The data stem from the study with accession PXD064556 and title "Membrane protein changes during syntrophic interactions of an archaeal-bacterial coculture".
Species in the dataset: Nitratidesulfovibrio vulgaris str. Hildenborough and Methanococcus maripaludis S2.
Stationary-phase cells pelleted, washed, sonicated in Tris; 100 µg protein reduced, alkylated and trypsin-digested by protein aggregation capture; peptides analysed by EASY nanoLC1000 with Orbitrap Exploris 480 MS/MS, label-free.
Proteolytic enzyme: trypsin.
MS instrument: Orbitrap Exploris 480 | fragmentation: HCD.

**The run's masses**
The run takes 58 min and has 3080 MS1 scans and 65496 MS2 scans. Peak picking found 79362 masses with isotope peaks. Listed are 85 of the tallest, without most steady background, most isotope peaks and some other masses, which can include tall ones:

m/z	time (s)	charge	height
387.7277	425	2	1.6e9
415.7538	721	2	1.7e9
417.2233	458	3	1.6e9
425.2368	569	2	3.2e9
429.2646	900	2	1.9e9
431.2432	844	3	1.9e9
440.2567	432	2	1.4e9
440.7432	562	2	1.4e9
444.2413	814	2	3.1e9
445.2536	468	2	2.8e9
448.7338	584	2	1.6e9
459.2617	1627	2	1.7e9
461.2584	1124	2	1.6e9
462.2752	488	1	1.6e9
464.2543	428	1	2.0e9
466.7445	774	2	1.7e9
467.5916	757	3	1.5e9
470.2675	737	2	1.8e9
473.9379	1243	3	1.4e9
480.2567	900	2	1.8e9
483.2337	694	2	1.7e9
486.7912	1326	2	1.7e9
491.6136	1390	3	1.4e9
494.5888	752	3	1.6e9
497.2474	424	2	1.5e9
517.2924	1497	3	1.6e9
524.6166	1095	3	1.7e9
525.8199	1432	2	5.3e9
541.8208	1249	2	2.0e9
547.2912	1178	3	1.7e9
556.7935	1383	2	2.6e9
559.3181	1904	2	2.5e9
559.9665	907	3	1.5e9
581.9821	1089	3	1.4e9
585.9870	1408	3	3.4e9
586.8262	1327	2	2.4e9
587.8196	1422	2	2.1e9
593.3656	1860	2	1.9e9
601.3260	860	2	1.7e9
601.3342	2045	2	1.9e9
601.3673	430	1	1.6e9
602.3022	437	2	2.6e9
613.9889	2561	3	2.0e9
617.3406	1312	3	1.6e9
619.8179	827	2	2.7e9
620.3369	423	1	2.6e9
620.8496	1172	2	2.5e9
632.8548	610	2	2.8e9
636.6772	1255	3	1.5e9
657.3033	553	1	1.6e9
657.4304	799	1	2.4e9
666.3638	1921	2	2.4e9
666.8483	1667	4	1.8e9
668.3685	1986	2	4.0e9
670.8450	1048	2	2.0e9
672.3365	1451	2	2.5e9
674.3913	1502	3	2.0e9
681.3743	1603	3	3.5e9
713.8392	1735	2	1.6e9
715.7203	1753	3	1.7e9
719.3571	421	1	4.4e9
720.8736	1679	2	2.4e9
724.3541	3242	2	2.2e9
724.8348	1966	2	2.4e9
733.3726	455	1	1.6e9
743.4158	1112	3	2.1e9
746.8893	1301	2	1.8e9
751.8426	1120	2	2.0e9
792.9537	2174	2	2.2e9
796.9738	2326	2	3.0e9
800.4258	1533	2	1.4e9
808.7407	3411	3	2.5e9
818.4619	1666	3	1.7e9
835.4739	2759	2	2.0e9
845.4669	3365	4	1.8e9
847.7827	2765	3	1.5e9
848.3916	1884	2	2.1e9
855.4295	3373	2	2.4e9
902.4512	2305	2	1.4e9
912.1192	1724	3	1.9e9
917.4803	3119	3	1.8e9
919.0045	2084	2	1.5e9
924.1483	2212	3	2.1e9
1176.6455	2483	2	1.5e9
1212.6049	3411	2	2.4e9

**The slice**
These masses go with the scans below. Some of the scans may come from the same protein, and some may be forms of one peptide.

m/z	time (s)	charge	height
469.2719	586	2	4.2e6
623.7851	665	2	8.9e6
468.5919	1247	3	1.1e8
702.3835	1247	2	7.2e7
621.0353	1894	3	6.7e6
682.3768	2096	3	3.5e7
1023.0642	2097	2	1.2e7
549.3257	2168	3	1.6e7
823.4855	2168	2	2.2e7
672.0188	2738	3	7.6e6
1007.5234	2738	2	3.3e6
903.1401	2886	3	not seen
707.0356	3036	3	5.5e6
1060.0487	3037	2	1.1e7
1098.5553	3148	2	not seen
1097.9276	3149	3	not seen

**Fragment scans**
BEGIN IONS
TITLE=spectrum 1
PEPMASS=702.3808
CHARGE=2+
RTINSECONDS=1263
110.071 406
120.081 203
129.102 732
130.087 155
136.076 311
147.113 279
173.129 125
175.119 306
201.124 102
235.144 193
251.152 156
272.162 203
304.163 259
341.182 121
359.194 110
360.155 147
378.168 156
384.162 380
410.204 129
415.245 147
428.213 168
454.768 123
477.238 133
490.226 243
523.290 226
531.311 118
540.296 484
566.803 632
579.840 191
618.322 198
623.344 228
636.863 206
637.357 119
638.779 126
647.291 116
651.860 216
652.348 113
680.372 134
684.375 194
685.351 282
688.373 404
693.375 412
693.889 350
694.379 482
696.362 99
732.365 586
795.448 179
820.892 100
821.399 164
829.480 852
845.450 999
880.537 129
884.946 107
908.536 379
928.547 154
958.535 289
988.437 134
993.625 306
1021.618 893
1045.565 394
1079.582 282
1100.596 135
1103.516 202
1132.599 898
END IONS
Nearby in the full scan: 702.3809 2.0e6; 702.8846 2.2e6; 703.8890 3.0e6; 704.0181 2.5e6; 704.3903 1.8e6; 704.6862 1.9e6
Candidates, best first:
1. TGISSILNKGEER, 99%
Protein: Probable S-methyl-5'-thioinosine phosphorylase (mtaP, Q6M0T3)
Ion assignments:
175.119,y1
272.162,b3
304.163,y2
341.182,b4-H2O
359.194,b4
428.213,b5-H2O
490.226,y4
523.290,y9 2+
566.803,y10 2+
618.322,y5
623.344,y11 2+
651.860,y12 2+
693.375,precursor-H2O 2+
732.365,y6
845.450,y7
958.535,y8
1045.565,y9
1100.596,b11
1132.599,y10

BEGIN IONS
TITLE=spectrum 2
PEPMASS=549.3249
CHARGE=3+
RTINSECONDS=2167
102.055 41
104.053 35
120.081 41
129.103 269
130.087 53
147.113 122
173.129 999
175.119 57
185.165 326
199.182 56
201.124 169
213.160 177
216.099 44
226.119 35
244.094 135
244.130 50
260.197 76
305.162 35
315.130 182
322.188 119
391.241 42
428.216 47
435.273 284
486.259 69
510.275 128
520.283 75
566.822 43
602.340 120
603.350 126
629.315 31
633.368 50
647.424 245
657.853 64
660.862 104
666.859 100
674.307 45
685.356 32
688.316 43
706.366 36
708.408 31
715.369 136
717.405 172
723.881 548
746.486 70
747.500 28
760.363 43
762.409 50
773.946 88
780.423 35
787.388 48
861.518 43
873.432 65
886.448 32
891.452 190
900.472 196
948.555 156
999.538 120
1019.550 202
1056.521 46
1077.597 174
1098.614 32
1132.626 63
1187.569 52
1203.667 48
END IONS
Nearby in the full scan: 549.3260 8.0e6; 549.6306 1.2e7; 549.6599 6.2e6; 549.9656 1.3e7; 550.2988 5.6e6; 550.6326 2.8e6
Candidates, best first:
1. VLIDKESDVVLLFR, 99%
Protein: Probable S-methyl-5'-thioinosine phosphorylase (mtaP, Q6M0T3)
Ion assignments:
102.055,imm E
120.081,imm F
175.119,y1
185.165,a2
213.160,b2
305.162,y2-NH3
322.188,y2
435.273,y3
486.259,internal-IDKE
603.350,y10 2+
647.424,y5
660.862,y11 2+
708.408,y12-H2O 2+
717.405,y12 2+
746.486,y6
773.946,y13 2+
861.518,y7
900.472,b8
948.555,y8
999.538,b9
1077.597,y9
1098.614,b10
Probable second peptide in the scan: SLNEAIKEEIEMIK/3 at m/z 549.63, with y1 147.113, b2 201.124, y2 260.197, y3 391.241, y4 520.283, y5 633.368, y6 762.409, y7 891.452, y8 1019.550, y9 1132.626, y10 1203.667

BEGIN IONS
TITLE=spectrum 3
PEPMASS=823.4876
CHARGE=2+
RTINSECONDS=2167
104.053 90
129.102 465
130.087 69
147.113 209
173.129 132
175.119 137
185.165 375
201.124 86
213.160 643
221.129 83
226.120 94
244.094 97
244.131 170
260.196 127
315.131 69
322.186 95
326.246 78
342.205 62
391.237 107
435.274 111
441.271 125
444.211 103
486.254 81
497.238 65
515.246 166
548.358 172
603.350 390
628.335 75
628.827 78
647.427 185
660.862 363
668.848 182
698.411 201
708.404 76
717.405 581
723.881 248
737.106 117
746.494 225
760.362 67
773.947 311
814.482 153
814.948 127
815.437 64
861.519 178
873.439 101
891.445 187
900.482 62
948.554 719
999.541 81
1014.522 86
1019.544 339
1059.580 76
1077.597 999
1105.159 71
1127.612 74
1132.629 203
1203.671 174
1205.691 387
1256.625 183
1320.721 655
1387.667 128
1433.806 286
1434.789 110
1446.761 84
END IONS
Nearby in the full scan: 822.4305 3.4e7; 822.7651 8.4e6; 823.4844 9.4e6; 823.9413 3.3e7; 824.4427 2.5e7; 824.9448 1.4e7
Same neutral mass as scan 2, at another charge and at about the same time. Shared peaks include scan 2's y6, y7, y8, y9, y10 2+, y11 2+, y12 2+ and y13 2+.
Candidates, best first:
1. VLIDKESDVVLLFR, 99%
Protein: Probable S-methyl-5'-thioinosine phosphorylase (mtaP, Q6M0T3)
Ion assignments:
175.119,y1
185.165,a2
213.160,b2
244.131,internal-DK
322.186,y2
326.246,b3
342.205,internal-LID
435.274,y3
441.271,b4
486.254,internal-IDKE
548.358,y4
603.350,y10 2+
647.427,y5
660.862,y11 2+
698.411,b6
708.404,y12-H2O 2+
717.405,y12 2+
746.494,y6
773.947,y13 2+
814.482,precursor-H2O 2+
861.519,y7
948.554,y8
999.541,b9
1059.580,y9-H2O
1077.597,y9
1205.691,y10
1320.721,y11
1433.806,y12
Probable second peptide in the scan: SLNEAIKEEIEMIK/2 at m/z 823.94, with y1 147.113, b2 201.124, y2 260.196, y3 391.237, b4 444.211, b5 515.246, b6 628.335, y7 891.445, y8 1019.544, y9 1132.629, y10 1203.671, y12 1446.761

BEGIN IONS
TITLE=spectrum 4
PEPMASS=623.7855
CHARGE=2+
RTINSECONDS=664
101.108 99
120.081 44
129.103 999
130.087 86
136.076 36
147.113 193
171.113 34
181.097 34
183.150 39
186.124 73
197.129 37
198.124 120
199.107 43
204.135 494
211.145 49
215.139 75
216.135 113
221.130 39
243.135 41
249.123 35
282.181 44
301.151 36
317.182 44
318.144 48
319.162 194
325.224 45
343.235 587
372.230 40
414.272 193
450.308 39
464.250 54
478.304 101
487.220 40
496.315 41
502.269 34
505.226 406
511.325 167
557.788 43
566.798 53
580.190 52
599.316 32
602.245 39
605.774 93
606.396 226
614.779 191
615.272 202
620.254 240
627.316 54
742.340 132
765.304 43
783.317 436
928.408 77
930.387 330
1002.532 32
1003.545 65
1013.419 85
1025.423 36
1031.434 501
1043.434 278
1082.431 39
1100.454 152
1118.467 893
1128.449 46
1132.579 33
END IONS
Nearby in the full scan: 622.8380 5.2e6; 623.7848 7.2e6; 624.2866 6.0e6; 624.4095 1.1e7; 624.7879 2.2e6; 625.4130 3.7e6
Candidates, best first:
1. KSTFYDGEDGK, 99%
Protein: Probable S-methyl-5'-thioinosine phosphorylase (mtaP, Q6M0T3)
Ion assignments:
101.108,a1
120.081,imm F
129.103,y1-H2O
130.087,y1-NH3
136.076,imm Y
147.113,y1
186.124,y2-H2O
198.124,b2-H2O
199.107,b2-NH3
204.135,y2
216.135,b2
221.130,internal-TF-CO
249.123,internal-TF
301.151,y3-H2O
317.182,b3
319.162,y3
464.250,b4
487.220,y5-H2O
505.226,y5
599.316,a5
602.245,y6-H2O
614.779,precursor-H2O 2+
615.272,precursor-NH3 2+
620.254,y6
627.316,b5
742.340,b6
765.304,y7-H2O
783.317,y7
928.408,b8
930.387,y8
1013.419,y9-H2O
1025.423,b9-H2O
1031.434,y9
1043.434,b9
1100.454,b10
1118.467,y10

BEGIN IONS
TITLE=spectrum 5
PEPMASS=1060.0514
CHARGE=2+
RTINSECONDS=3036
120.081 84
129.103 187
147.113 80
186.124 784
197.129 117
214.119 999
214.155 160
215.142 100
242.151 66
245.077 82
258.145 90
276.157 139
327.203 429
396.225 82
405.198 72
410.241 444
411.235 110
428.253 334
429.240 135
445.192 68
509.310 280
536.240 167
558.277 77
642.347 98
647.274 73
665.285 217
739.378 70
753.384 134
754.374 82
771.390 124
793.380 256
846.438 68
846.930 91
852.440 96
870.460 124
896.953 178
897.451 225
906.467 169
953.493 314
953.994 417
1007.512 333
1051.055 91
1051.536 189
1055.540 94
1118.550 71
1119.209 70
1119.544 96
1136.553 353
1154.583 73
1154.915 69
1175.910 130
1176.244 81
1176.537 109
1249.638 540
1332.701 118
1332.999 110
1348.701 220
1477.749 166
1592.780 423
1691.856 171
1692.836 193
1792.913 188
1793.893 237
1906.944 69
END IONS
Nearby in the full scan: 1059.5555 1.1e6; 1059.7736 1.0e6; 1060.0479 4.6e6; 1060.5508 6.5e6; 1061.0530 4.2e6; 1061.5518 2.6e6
Candidates, best first:
1. NVLTVDEVLETLKEMEEK, 99%
Protein: Probable S-methyl-5'-thioinosine phosphorylase (mtaP, Q6M0T3)
Ion assignments:
129.103,y1-H2O
147.113,y1
186.124,a2
214.119,b2
245.077,internal-DE
258.145,y2-H2O
276.157,y2
327.203,b3
405.198,y3
410.241,b4-H2O
428.253,b4
445.192,internal-TVDE
509.310,b5-H2O
536.240,y4
642.347,b6
647.274,y5-H2O
665.285,y5
739.378,y12 2+
753.384,b7-H2O
771.390,b7
793.380,y6
870.460,b8
896.953,y15 2+
897.451,y15 2+ isotope
906.467,y7
953.493,y16 2+
953.994,y16 2+ isotope
1007.512,y8
1051.536,precursor-NH3 2+
1118.550,y9-H2O
1119.544,y9-H2O isotope
1136.553,y9
1249.638,y10
1348.701,y11
1477.749,y12
1592.780,y13
1691.856,y14

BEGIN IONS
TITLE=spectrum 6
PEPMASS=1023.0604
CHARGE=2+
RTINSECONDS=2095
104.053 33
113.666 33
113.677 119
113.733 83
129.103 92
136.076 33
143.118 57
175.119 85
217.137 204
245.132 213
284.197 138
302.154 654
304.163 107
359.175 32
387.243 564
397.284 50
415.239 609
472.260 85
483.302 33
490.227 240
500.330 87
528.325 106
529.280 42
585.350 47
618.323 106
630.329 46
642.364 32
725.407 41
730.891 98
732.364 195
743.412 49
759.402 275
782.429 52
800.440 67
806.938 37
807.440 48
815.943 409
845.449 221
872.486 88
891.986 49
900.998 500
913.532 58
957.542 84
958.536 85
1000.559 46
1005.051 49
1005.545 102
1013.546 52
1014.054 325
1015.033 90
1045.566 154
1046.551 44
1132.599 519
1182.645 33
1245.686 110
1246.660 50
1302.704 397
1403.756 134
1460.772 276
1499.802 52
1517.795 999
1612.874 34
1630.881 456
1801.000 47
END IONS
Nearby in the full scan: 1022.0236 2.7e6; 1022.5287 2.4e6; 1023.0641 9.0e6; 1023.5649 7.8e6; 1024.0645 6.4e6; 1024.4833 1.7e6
Against scan 1, this peptide measures about 641.36 Da heavier. Recurring here: that scan's y2, y4, y5, y6, y7, y8, y9 and y10. Shifted by that mass: that scan's b4 to 1000.559 (b11 here).
Candidates, best first:
1. MIGIIGGTGISSILNKGEER, 99%
Protein: Probable S-methyl-5'-thioinosine phosphorylase (mtaP, Q6M0T3)
Ion assignments:
104.053,imm M
175.119,y1
217.137,a2
245.132,b2
284.197,internal-IGI
302.154,b3
304.163,y2
387.243,a4
397.284,internal-IGII
415.239,b4
490.227,y4
500.330,a5
528.325,b5
585.350,b6
618.323,y5
642.364,b7
725.407,b8-H2O
730.891,y14 2+
732.364,y6
743.412,b8
759.402,y15 2+
782.429,b9-H2O
800.440,b9
806.938,y16-H2O 2+
807.440,y16-H2O 2+ isotope
815.943,y16 2+
845.449,y7
872.486,y17 2+
891.986,y18-H2O 2+
900.998,y18 2+
957.542,y19 2+
958.536,y8
1000.559,b11
1014.054,precursor-H2O 2+
1045.566,y9
1132.599,y10
1245.686,y11
1302.704,y12
1403.756,y13
1460.772,y14
1517.795,y15
1612.874,y16-H2O
1630.881,y16
1801.000,y18

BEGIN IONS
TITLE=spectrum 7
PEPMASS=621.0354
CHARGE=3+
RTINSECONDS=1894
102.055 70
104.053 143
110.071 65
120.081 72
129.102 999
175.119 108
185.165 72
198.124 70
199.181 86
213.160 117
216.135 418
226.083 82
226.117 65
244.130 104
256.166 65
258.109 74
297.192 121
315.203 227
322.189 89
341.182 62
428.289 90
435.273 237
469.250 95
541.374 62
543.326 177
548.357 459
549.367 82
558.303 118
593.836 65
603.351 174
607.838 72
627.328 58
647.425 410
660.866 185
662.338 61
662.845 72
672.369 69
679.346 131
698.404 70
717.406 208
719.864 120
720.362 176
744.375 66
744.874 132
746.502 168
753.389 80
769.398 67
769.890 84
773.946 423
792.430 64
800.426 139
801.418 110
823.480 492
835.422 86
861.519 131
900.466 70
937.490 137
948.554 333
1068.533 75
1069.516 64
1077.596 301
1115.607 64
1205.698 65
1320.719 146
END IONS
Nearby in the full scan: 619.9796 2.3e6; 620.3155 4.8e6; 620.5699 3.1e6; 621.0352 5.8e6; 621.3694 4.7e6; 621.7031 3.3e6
Relative to scan 3, the neutral mass is about 215.12 Da heavier. The peaks in common include that scan's y8, y9, y10, y10 2+, y11, y11 2+, y12 2+ and y13 2+. Shifted by that mass: scan 3's b2 to 428.289 (b4 here), b3 to 541.374 (b5 here).
Candidates, best first:
1. SKVLIDKESDVVLLFR, 99%
Protein: Probable S-methyl-5'-thioinosine phosphorylase (mtaP, Q6M0T3)
Ion assignments:
102.055,imm E
120.081,imm F
175.119,y1
185.165,internal-VL-CO
198.124,b2-H2O
213.160,internal-VL
216.135,b2
244.130,internal-DK
297.192,b3-H2O
315.203,b3
322.189,y2
428.289,b4
435.273,y3
541.374,b5
548.357,y4
558.303,b10 2+
603.351,y10 2+
607.838,b11 2+
647.425,y5
660.866,y11 2+
717.406,y12 2+
746.502,y6
773.946,y13 2+
823.480,y14 2+
861.519,y7
948.554,y8
1077.596,y9
1115.607,b10
1205.698,y10
1320.719,y11
Probable second peptide in the scan: ENPDKIIMVDAALMHQEPGTLR/4 at m/z 620.32, with y5 543.326, y6 672.369, y7 800.426, y8 937.490, y9 1068.533

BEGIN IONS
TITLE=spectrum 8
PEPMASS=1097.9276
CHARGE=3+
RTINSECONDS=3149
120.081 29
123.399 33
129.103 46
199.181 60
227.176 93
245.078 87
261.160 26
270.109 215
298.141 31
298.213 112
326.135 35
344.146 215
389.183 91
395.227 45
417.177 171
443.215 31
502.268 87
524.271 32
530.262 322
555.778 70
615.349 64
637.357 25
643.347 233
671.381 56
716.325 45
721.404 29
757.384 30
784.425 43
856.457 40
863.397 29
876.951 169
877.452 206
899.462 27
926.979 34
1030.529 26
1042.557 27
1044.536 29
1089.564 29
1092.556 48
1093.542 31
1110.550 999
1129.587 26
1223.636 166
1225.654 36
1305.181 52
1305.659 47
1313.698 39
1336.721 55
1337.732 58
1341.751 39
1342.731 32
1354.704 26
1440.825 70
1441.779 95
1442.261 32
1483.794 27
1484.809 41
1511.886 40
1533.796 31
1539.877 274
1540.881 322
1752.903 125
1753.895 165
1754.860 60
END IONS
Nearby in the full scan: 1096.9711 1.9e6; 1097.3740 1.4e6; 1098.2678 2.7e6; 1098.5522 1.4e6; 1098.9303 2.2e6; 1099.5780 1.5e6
Candidates, best first:
1. ILALSSVGSLREDVVPGDFLIPNDFLEFTK, 90%
Protein: Probable S-methyl-5'-thioinosine phosphorylase (mtaP, Q6M0T3)
Ion assignments:
120.081,imm F
129.103,y1-H2O
199.181,a2
227.176,b2
245.078,internal-ED
261.160,internal-FL
270.109,internal-PGD
298.213,b3
326.135,internal-EDV-H2O
344.146,internal-EDV
395.227,y3
417.177,internal-PGDF
443.215,internal-EDVV
524.271,y4
530.262,internal-PGDFL
555.778,y9 2+
637.357,y5
643.347,internal-PGDFLI
671.381,b13 2+
716.325,internal-PNDFLE
784.425,y6
876.951,y15 2+
877.452,y15 2+ isotope
899.462,y7
1092.556,y9-H2O
1110.550,y9
1223.636,y10
1336.721,y11
1337.732,y11 isotope
1341.751,b13
1440.825,b14
1483.794,y12
1484.809,y12 isotope
1511.886,a15
1539.877,b15
1540.881,b15 isotope
1752.903,y15
1753.895,y15 isotope

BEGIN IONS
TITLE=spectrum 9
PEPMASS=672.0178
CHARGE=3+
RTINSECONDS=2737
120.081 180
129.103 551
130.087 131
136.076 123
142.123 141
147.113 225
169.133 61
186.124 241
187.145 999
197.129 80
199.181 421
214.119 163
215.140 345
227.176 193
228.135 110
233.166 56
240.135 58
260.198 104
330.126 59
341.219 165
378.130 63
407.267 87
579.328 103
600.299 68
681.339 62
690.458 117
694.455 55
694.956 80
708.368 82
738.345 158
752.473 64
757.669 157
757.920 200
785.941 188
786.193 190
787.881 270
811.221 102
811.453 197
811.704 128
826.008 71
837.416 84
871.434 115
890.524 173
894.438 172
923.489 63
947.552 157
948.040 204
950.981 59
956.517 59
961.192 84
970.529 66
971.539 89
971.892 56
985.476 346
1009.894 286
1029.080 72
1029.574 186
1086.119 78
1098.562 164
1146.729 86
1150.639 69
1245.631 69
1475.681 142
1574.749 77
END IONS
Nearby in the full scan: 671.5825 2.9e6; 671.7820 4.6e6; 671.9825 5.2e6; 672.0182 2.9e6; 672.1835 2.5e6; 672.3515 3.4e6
Candidates, best first:
1. ILNVVDDFINYEFKER, 99%
Protein: Probable S-methyl-5'-thioinosine phosphorylase (mtaP, Q6M0T3)
Ion assignments:
120.081,imm F
136.076,imm Y
199.181,a2
227.176,b2
341.219,b3
378.130,internal-DDF
579.328,y4
708.368,y5
738.345,y11 2+
787.881,y12 2+
837.416,y13 2+
871.434,y6
894.438,y14 2+
950.981,y15 2+
985.476,y7
1029.574,b9
1098.562,y8
1245.631,y9
1475.681,y11
1574.749,y12

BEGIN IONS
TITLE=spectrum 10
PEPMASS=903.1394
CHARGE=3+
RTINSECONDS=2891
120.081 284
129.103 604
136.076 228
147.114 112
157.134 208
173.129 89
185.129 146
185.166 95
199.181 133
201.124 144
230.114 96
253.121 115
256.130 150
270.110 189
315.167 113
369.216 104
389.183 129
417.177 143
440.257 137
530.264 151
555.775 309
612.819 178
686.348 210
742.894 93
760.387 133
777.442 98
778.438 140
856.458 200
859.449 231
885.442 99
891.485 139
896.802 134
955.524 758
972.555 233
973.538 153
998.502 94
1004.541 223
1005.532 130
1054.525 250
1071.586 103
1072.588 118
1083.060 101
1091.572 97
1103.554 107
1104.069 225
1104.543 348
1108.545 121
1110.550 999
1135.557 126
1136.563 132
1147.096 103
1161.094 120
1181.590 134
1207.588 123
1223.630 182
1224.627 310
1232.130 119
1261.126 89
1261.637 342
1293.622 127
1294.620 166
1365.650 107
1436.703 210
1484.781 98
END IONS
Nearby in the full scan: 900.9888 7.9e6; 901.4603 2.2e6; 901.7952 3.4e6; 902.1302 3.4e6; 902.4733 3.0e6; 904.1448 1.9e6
Against scan 8, the neutral mass is about 584.36 Da lighter. Recurring here: scan 8's y9, y9 2+ and y10. Shifted by that mass: scan 8's b14 to 856.458 (b8 here), b15 to 955.524 (b9 here).
Candidates, best first:
1. VGSLREDVVPGDFLIPNDFLEFTK, 90%
Protein: Probable S-methyl-5'-thioinosine phosphorylase (mtaP, Q6M0T3)
Ion assignments:
120.081,imm F
129.103,a2
147.114,y1
270.110,internal-PGD
417.177,internal-PGDF
530.264,internal-PGDFL
555.775,y9 2+
612.819,b12 2+
686.348,b13 2+
742.894,b14 2+
856.458,b8
955.524,b9
1091.572,b11-H2O
1110.550,y9
1207.588,b12-NH3
1223.630,y10
1224.627,b12
1484.781,b14

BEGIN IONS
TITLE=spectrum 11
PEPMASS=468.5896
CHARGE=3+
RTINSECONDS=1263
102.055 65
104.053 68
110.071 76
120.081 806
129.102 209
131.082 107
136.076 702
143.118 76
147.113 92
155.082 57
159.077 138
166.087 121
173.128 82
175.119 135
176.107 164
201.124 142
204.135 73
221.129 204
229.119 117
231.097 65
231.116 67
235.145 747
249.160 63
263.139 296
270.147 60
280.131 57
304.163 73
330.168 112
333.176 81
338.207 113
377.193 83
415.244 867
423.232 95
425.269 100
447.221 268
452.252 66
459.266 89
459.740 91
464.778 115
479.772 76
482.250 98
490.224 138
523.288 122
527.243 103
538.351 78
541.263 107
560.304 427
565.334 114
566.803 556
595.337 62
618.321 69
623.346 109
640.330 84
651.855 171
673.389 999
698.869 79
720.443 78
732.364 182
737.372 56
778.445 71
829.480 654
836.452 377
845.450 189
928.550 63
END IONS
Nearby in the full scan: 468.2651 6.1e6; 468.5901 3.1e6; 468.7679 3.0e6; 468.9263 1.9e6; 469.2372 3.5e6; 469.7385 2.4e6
Same neutral mass as scan 1, in a different charge state and at about the same time. The peaks in common include that scan's y4, y5, y6, y7, y9 2+, y10 2+, y11 2+ and y12 2+.
Candidates, best first:
1. TGISSILNKGEER, 99%
Protein: Probable S-methyl-5'-thioinosine phosphorylase (mtaP, Q6M0T3)
Ion assignments:
102.055,imm E
131.082,a2
159.077,b2
175.119,y1
304.163,y2
423.232,y7 2+
479.772,y8 2+
490.224,y4
523.288,y9 2+
566.803,y10 2+
618.321,y5
623.346,y11 2+
651.855,y12 2+
732.364,y6
845.450,y7

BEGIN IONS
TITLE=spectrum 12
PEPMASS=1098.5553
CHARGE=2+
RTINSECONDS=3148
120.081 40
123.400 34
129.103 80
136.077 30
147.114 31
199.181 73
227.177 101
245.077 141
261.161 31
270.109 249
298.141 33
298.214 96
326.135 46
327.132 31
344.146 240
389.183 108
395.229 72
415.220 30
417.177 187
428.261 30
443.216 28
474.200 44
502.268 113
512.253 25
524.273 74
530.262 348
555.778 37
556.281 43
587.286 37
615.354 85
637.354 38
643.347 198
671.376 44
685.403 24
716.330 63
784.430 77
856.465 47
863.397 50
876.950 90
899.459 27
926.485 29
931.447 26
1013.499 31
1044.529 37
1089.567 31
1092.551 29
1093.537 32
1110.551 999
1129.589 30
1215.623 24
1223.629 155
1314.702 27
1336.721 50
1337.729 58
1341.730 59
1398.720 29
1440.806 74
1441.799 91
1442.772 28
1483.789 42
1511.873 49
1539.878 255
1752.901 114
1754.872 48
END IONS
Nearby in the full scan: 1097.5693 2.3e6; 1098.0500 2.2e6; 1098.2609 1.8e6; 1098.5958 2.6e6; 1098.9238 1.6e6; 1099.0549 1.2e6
Candidates, best first:
1. EDVVPGDFLIPNDFLEFTK isolated at M+1, 99%
Protein: Probable S-methyl-5'-thioinosine phosphorylase (mtaP, Q6M0T3)
Ion assignments:
120.081,imm F
129.103,y1-H2O
147.114,y1
199.181,internal-LI-CO
227.177,internal-LI
245.077,b2
261.161,internal-FL
270.109,internal-PGD
326.135,b3-H2O
327.132,internal-PND
344.146,b3
395.229,y3
415.220,a4
417.177,internal-PGDF
443.216,b4
474.200,internal-PNDF
524.273,y4
530.262,internal-PGDFL
555.778,y9 2+
556.281,y9 2+ isotope
587.286,internal-PNDFL
637.354,y5
643.347,internal-PGDFLI
716.330,internal-PNDFLE
784.430,y6
876.950,y15 2+
899.459,y7
926.485,y16 2+
1013.499,y8
1092.551,y9-H2O
1110.551,y9
1223.629,y10
1336.721,y11
1337.729,y11 isotope
1483.789,y12
1752.901,y15

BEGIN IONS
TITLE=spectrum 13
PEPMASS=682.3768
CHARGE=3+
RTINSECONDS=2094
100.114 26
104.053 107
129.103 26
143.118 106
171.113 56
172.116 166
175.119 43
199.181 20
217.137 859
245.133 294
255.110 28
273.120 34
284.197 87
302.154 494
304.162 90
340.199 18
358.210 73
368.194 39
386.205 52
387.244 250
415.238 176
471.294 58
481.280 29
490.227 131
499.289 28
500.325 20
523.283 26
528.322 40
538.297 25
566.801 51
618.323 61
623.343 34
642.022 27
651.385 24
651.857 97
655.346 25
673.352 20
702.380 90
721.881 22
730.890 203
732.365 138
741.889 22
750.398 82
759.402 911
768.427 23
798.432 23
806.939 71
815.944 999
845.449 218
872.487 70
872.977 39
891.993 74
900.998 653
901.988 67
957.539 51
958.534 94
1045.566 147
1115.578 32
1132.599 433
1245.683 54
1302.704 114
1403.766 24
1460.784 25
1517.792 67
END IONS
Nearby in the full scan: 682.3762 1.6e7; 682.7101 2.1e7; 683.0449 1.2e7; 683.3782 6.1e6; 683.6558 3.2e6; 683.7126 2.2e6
Same neutral mass as scan 6, in a different charge state and at about the same time. The peaks in common include scan 6's y14, y14 2+, y15, y15 2+, y16 2+, y17 2+, y18 2+ and y19 2+.
Candidates, best first:
1. MIGIIGGTGISSILNKGEER, 99%
Protein: Probable S-methyl-5'-thioinosine phosphorylase (mtaP, Q6M0T3)
Ion assignments:
104.053,imm M
143.118,internal-IG-CO
171.113,internal-IG
175.119,y1
217.137,a2
245.133,b2
273.120,internal-GGTG
284.197,internal-IGI
302.154,b3
304.162,y2
387.244,a4
415.238,b4
490.227,y4
500.325,a5
523.283,y9 2+
528.322,b5
566.801,y10 2+
618.323,y5
623.343,y11 2+
651.857,y12 2+
702.380,y13 2+
721.881,y14-H2O 2+
730.890,y14 2+
732.365,y6
750.398,y15-H2O 2+
759.402,y15 2+
806.939,y16-H2O 2+
815.944,y16 2+
845.449,y7
872.487,y17 2+
891.993,y18-H2O 2+
900.998,y18 2+
957.539,y19 2+
958.534,y8
1045.566,y9
1115.578,y10-NH3
1132.599,y10
1245.683,y11
1302.704,y12
1460.784,y14
1517.792,y15

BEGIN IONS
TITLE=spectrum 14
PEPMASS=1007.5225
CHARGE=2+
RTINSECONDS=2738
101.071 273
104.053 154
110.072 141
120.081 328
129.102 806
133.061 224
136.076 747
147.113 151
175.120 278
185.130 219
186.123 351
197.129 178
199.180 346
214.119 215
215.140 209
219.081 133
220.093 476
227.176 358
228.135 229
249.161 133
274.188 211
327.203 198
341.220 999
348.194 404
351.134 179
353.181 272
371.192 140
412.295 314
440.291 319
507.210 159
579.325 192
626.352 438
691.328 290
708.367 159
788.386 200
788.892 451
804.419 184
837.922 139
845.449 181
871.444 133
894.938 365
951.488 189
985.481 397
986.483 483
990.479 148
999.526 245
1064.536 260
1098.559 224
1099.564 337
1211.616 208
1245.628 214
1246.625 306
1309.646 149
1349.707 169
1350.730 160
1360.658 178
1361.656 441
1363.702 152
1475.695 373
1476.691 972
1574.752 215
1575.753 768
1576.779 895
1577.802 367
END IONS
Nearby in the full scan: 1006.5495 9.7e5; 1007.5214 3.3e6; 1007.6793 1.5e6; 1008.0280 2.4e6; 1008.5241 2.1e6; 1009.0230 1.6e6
Same neutral mass as scan 9, at another charge and at about the same time. Shared peaks include that scan's y4, y5, y6, y7, y8, y9, y11 and y12.
Candidates, best first:
1. ILNVVDDFINYEFKER, 99%
Protein: Probable S-methyl-5'-thioinosine phosphorylase (mtaP, Q6M0T3)
Ion assignments:
120.081,imm F
136.076,imm Y
175.120,y1
199.180,a2
227.176,b2
327.203,internal-LNV
341.220,b3
412.295,a4
440.291,b4
579.325,y4
708.367,y5
871.444,y6
985.481,y7
986.483,y7 isotope
1098.559,y8
1245.628,y9
1246.625,y9 isotope
1360.658,y10
1475.695,y11
1574.752,y12

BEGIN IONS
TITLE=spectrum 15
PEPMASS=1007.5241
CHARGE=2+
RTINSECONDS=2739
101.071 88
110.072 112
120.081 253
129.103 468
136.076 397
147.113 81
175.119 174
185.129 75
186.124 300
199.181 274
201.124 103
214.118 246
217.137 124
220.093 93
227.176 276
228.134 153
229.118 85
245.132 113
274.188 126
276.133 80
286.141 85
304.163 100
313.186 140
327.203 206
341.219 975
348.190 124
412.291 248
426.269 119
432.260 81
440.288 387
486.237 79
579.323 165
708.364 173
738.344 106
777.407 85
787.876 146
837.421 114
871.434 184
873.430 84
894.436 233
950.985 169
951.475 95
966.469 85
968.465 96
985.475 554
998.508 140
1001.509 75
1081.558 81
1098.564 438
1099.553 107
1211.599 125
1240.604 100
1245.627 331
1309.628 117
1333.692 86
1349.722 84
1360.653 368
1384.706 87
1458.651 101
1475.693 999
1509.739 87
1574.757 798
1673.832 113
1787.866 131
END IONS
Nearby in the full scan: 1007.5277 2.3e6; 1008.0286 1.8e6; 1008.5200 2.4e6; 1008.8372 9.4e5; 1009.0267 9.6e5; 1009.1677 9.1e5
Same neutral mass as scan 9, at another charge and at about the same time. The peaks in common include that scan's y9, y11, y11 2+, y12, y12 2+, y13 2+, y14 2+ and y15 2+.
Candidates, best first:
1. ILNVVDDFINYEFKER, 99%
Protein: Probable S-methyl-5'-thioinosine phosphorylase (mtaP, Q6M0T3)
Ion assignments:
120.081,imm F
136.076,imm Y
175.119,y1
186.124,internal-NV-CO
199.181,a2
214.118,internal-NV
227.176,b2
228.134,internal-LN
304.163,y2
313.186,internal-NVV
327.203,internal-LNV
341.219,b3
412.291,a4
432.260,y3
440.288,b4
579.323,y4
708.364,y5
738.344,y11 2+
787.876,y12 2+
837.421,y13 2+
871.434,y6
894.436,y14 2+
950.985,y15 2+
968.465,y7-NH3
985.475,y7
998.508,precursor-H2O 2+
1098.564,y8
1245.627,y9
1360.653,y10
1458.651,y11-NH3
1475.693,y11
1574.757,y12
1673.832,y13
1787.866,y14

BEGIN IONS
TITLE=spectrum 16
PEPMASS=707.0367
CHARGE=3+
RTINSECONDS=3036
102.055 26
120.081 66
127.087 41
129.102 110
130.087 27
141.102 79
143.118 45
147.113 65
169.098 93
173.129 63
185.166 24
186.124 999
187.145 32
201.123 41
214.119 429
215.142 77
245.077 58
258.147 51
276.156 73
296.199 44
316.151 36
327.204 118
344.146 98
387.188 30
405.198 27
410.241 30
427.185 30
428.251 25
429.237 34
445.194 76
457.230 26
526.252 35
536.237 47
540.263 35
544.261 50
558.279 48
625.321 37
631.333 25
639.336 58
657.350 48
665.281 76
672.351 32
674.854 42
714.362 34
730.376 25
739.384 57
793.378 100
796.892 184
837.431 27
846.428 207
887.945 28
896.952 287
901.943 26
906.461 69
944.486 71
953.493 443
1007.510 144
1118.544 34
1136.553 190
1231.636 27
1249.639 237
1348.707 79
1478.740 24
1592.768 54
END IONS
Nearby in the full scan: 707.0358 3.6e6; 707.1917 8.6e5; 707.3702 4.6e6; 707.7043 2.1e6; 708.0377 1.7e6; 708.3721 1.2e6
The same neutral mass as scan 5, in a different charge state and at about the same time. Recurring here: that scan's y8, y9, y10, y11, y12 2+, y13, y15 2+ and y16 2+.
Candidates, best first:
1. NVLTVDEVLETLKEMEEK, 99%
Protein: Probable S-methyl-5'-thioinosine phosphorylase (mtaP, Q6M0T3)
Ion assignments:
102.055,imm E
129.102,y1-H2O
130.087,y1-NH3
147.113,y1
173.129,internal-TV-CO
186.124,a2
201.123,internal-TV
214.119,b2
245.077,internal-DE
258.147,y2-H2O
276.156,y2
316.151,internal-TVD
327.204,b3
344.146,internal-VDE
387.188,y3-H2O
405.198,y3
410.241,b4-H2O
428.251,b4
429.237,internal-LTVD
445.194,internal-TVDE
457.230,internal-DEVL
536.237,y4
625.321,y10 2+
665.281,y5
674.854,y11 2+
730.376,y12-H2O 2+
739.384,y12 2+
793.378,y6
796.892,y13 2+
846.428,y14 2+
887.945,y15-H2O 2+
896.952,y15 2+
906.461,y7
944.486,y16-H2O 2+
953.493,y16 2+
1007.510,y8
1118.544,y9-H2O
1136.553,y9
1231.636,y10-H2O
1249.639,y10
1348.707,y11
1592.768,y13

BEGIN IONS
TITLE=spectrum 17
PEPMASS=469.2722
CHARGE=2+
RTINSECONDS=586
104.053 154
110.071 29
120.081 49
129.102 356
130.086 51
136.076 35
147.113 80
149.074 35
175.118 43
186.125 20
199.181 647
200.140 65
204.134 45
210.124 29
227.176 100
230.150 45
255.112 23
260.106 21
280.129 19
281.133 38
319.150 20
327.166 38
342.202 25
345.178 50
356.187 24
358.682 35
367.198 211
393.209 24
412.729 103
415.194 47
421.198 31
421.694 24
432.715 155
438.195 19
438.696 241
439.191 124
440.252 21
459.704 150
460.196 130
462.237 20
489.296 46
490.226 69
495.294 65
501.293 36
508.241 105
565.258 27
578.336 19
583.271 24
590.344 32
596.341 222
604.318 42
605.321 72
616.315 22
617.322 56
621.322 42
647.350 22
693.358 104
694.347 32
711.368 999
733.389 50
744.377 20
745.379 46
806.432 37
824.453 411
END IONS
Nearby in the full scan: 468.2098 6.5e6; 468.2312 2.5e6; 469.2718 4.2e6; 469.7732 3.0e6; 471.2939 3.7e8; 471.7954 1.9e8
Candidates, best first:
1. IIDTKYGK, 99%
Protein: Probable S-methyl-5'-thioinosine phosphorylase (mtaP, Q6M0T3)
Ion assignments:
129.102,y1-H2O
130.086,y1-NH3
136.076,imm Y
147.113,y1
186.125,y2-H2O
199.181,a2
204.134,y2
227.176,b2
230.150,internal-TK
327.166,internal-DTK-H2O
342.202,b3
345.178,internal-DTK
356.187,y6 2+
367.198,y3
412.729,y7 2+
495.294,y4
508.241,internal-DTKY
578.336,y5-H2O
596.341,y5
693.358,y6-H2O
694.347,y6-NH3
711.368,y6
824.453,y7

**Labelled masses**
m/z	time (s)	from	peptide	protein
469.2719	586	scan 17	IIDTKYGK	mtaP
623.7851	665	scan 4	KSTFYDGEDGK	mtaP
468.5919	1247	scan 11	TGISSILNKGEER	mtaP
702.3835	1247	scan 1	TGISSILNKGEER	mtaP
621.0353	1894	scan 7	SKVLIDKESDVVLLFR	mtaP
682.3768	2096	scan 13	MIGIIGGTGISSILNKGEER	mtaP
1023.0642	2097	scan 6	MIGIIGGTGISSILNKGEER	mtaP
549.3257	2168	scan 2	VLIDKESDVVLLFR	mtaP
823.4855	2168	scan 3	VLIDKESDVVLLFR	mtaP
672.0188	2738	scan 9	ILNVVDDFINYEFKER	mtaP
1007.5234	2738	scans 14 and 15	ILNVVDDFINYEFKER	mtaP
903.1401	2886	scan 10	VGSLREDVVPGDFLIPNDFLEFTK	mtaP
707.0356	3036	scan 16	NVLTVDEVLETLKEMEEK	mtaP
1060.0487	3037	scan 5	NVLTVDEVLETLKEMEEK	mtaP
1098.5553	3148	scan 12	EDVVPGDFLIPNDFLEFTK isolated at M+1	mtaP
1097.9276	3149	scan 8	ILALSSVGSLREDVVPGDFLIPNDFLEFTK	mtaP

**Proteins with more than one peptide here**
- Scans 1, 2, 3, 4, 5, 6, 7, 8, 9, 10, 11, 12, 13, 14, 15, 16 and 17: 11 peptides of Probable S-methyl-5'-thioinosine phosphorylase (mtaP, Q6M0T3). These scans cover residues 1-44, 73-102, 105-115 and 207-240 of its 253 residues.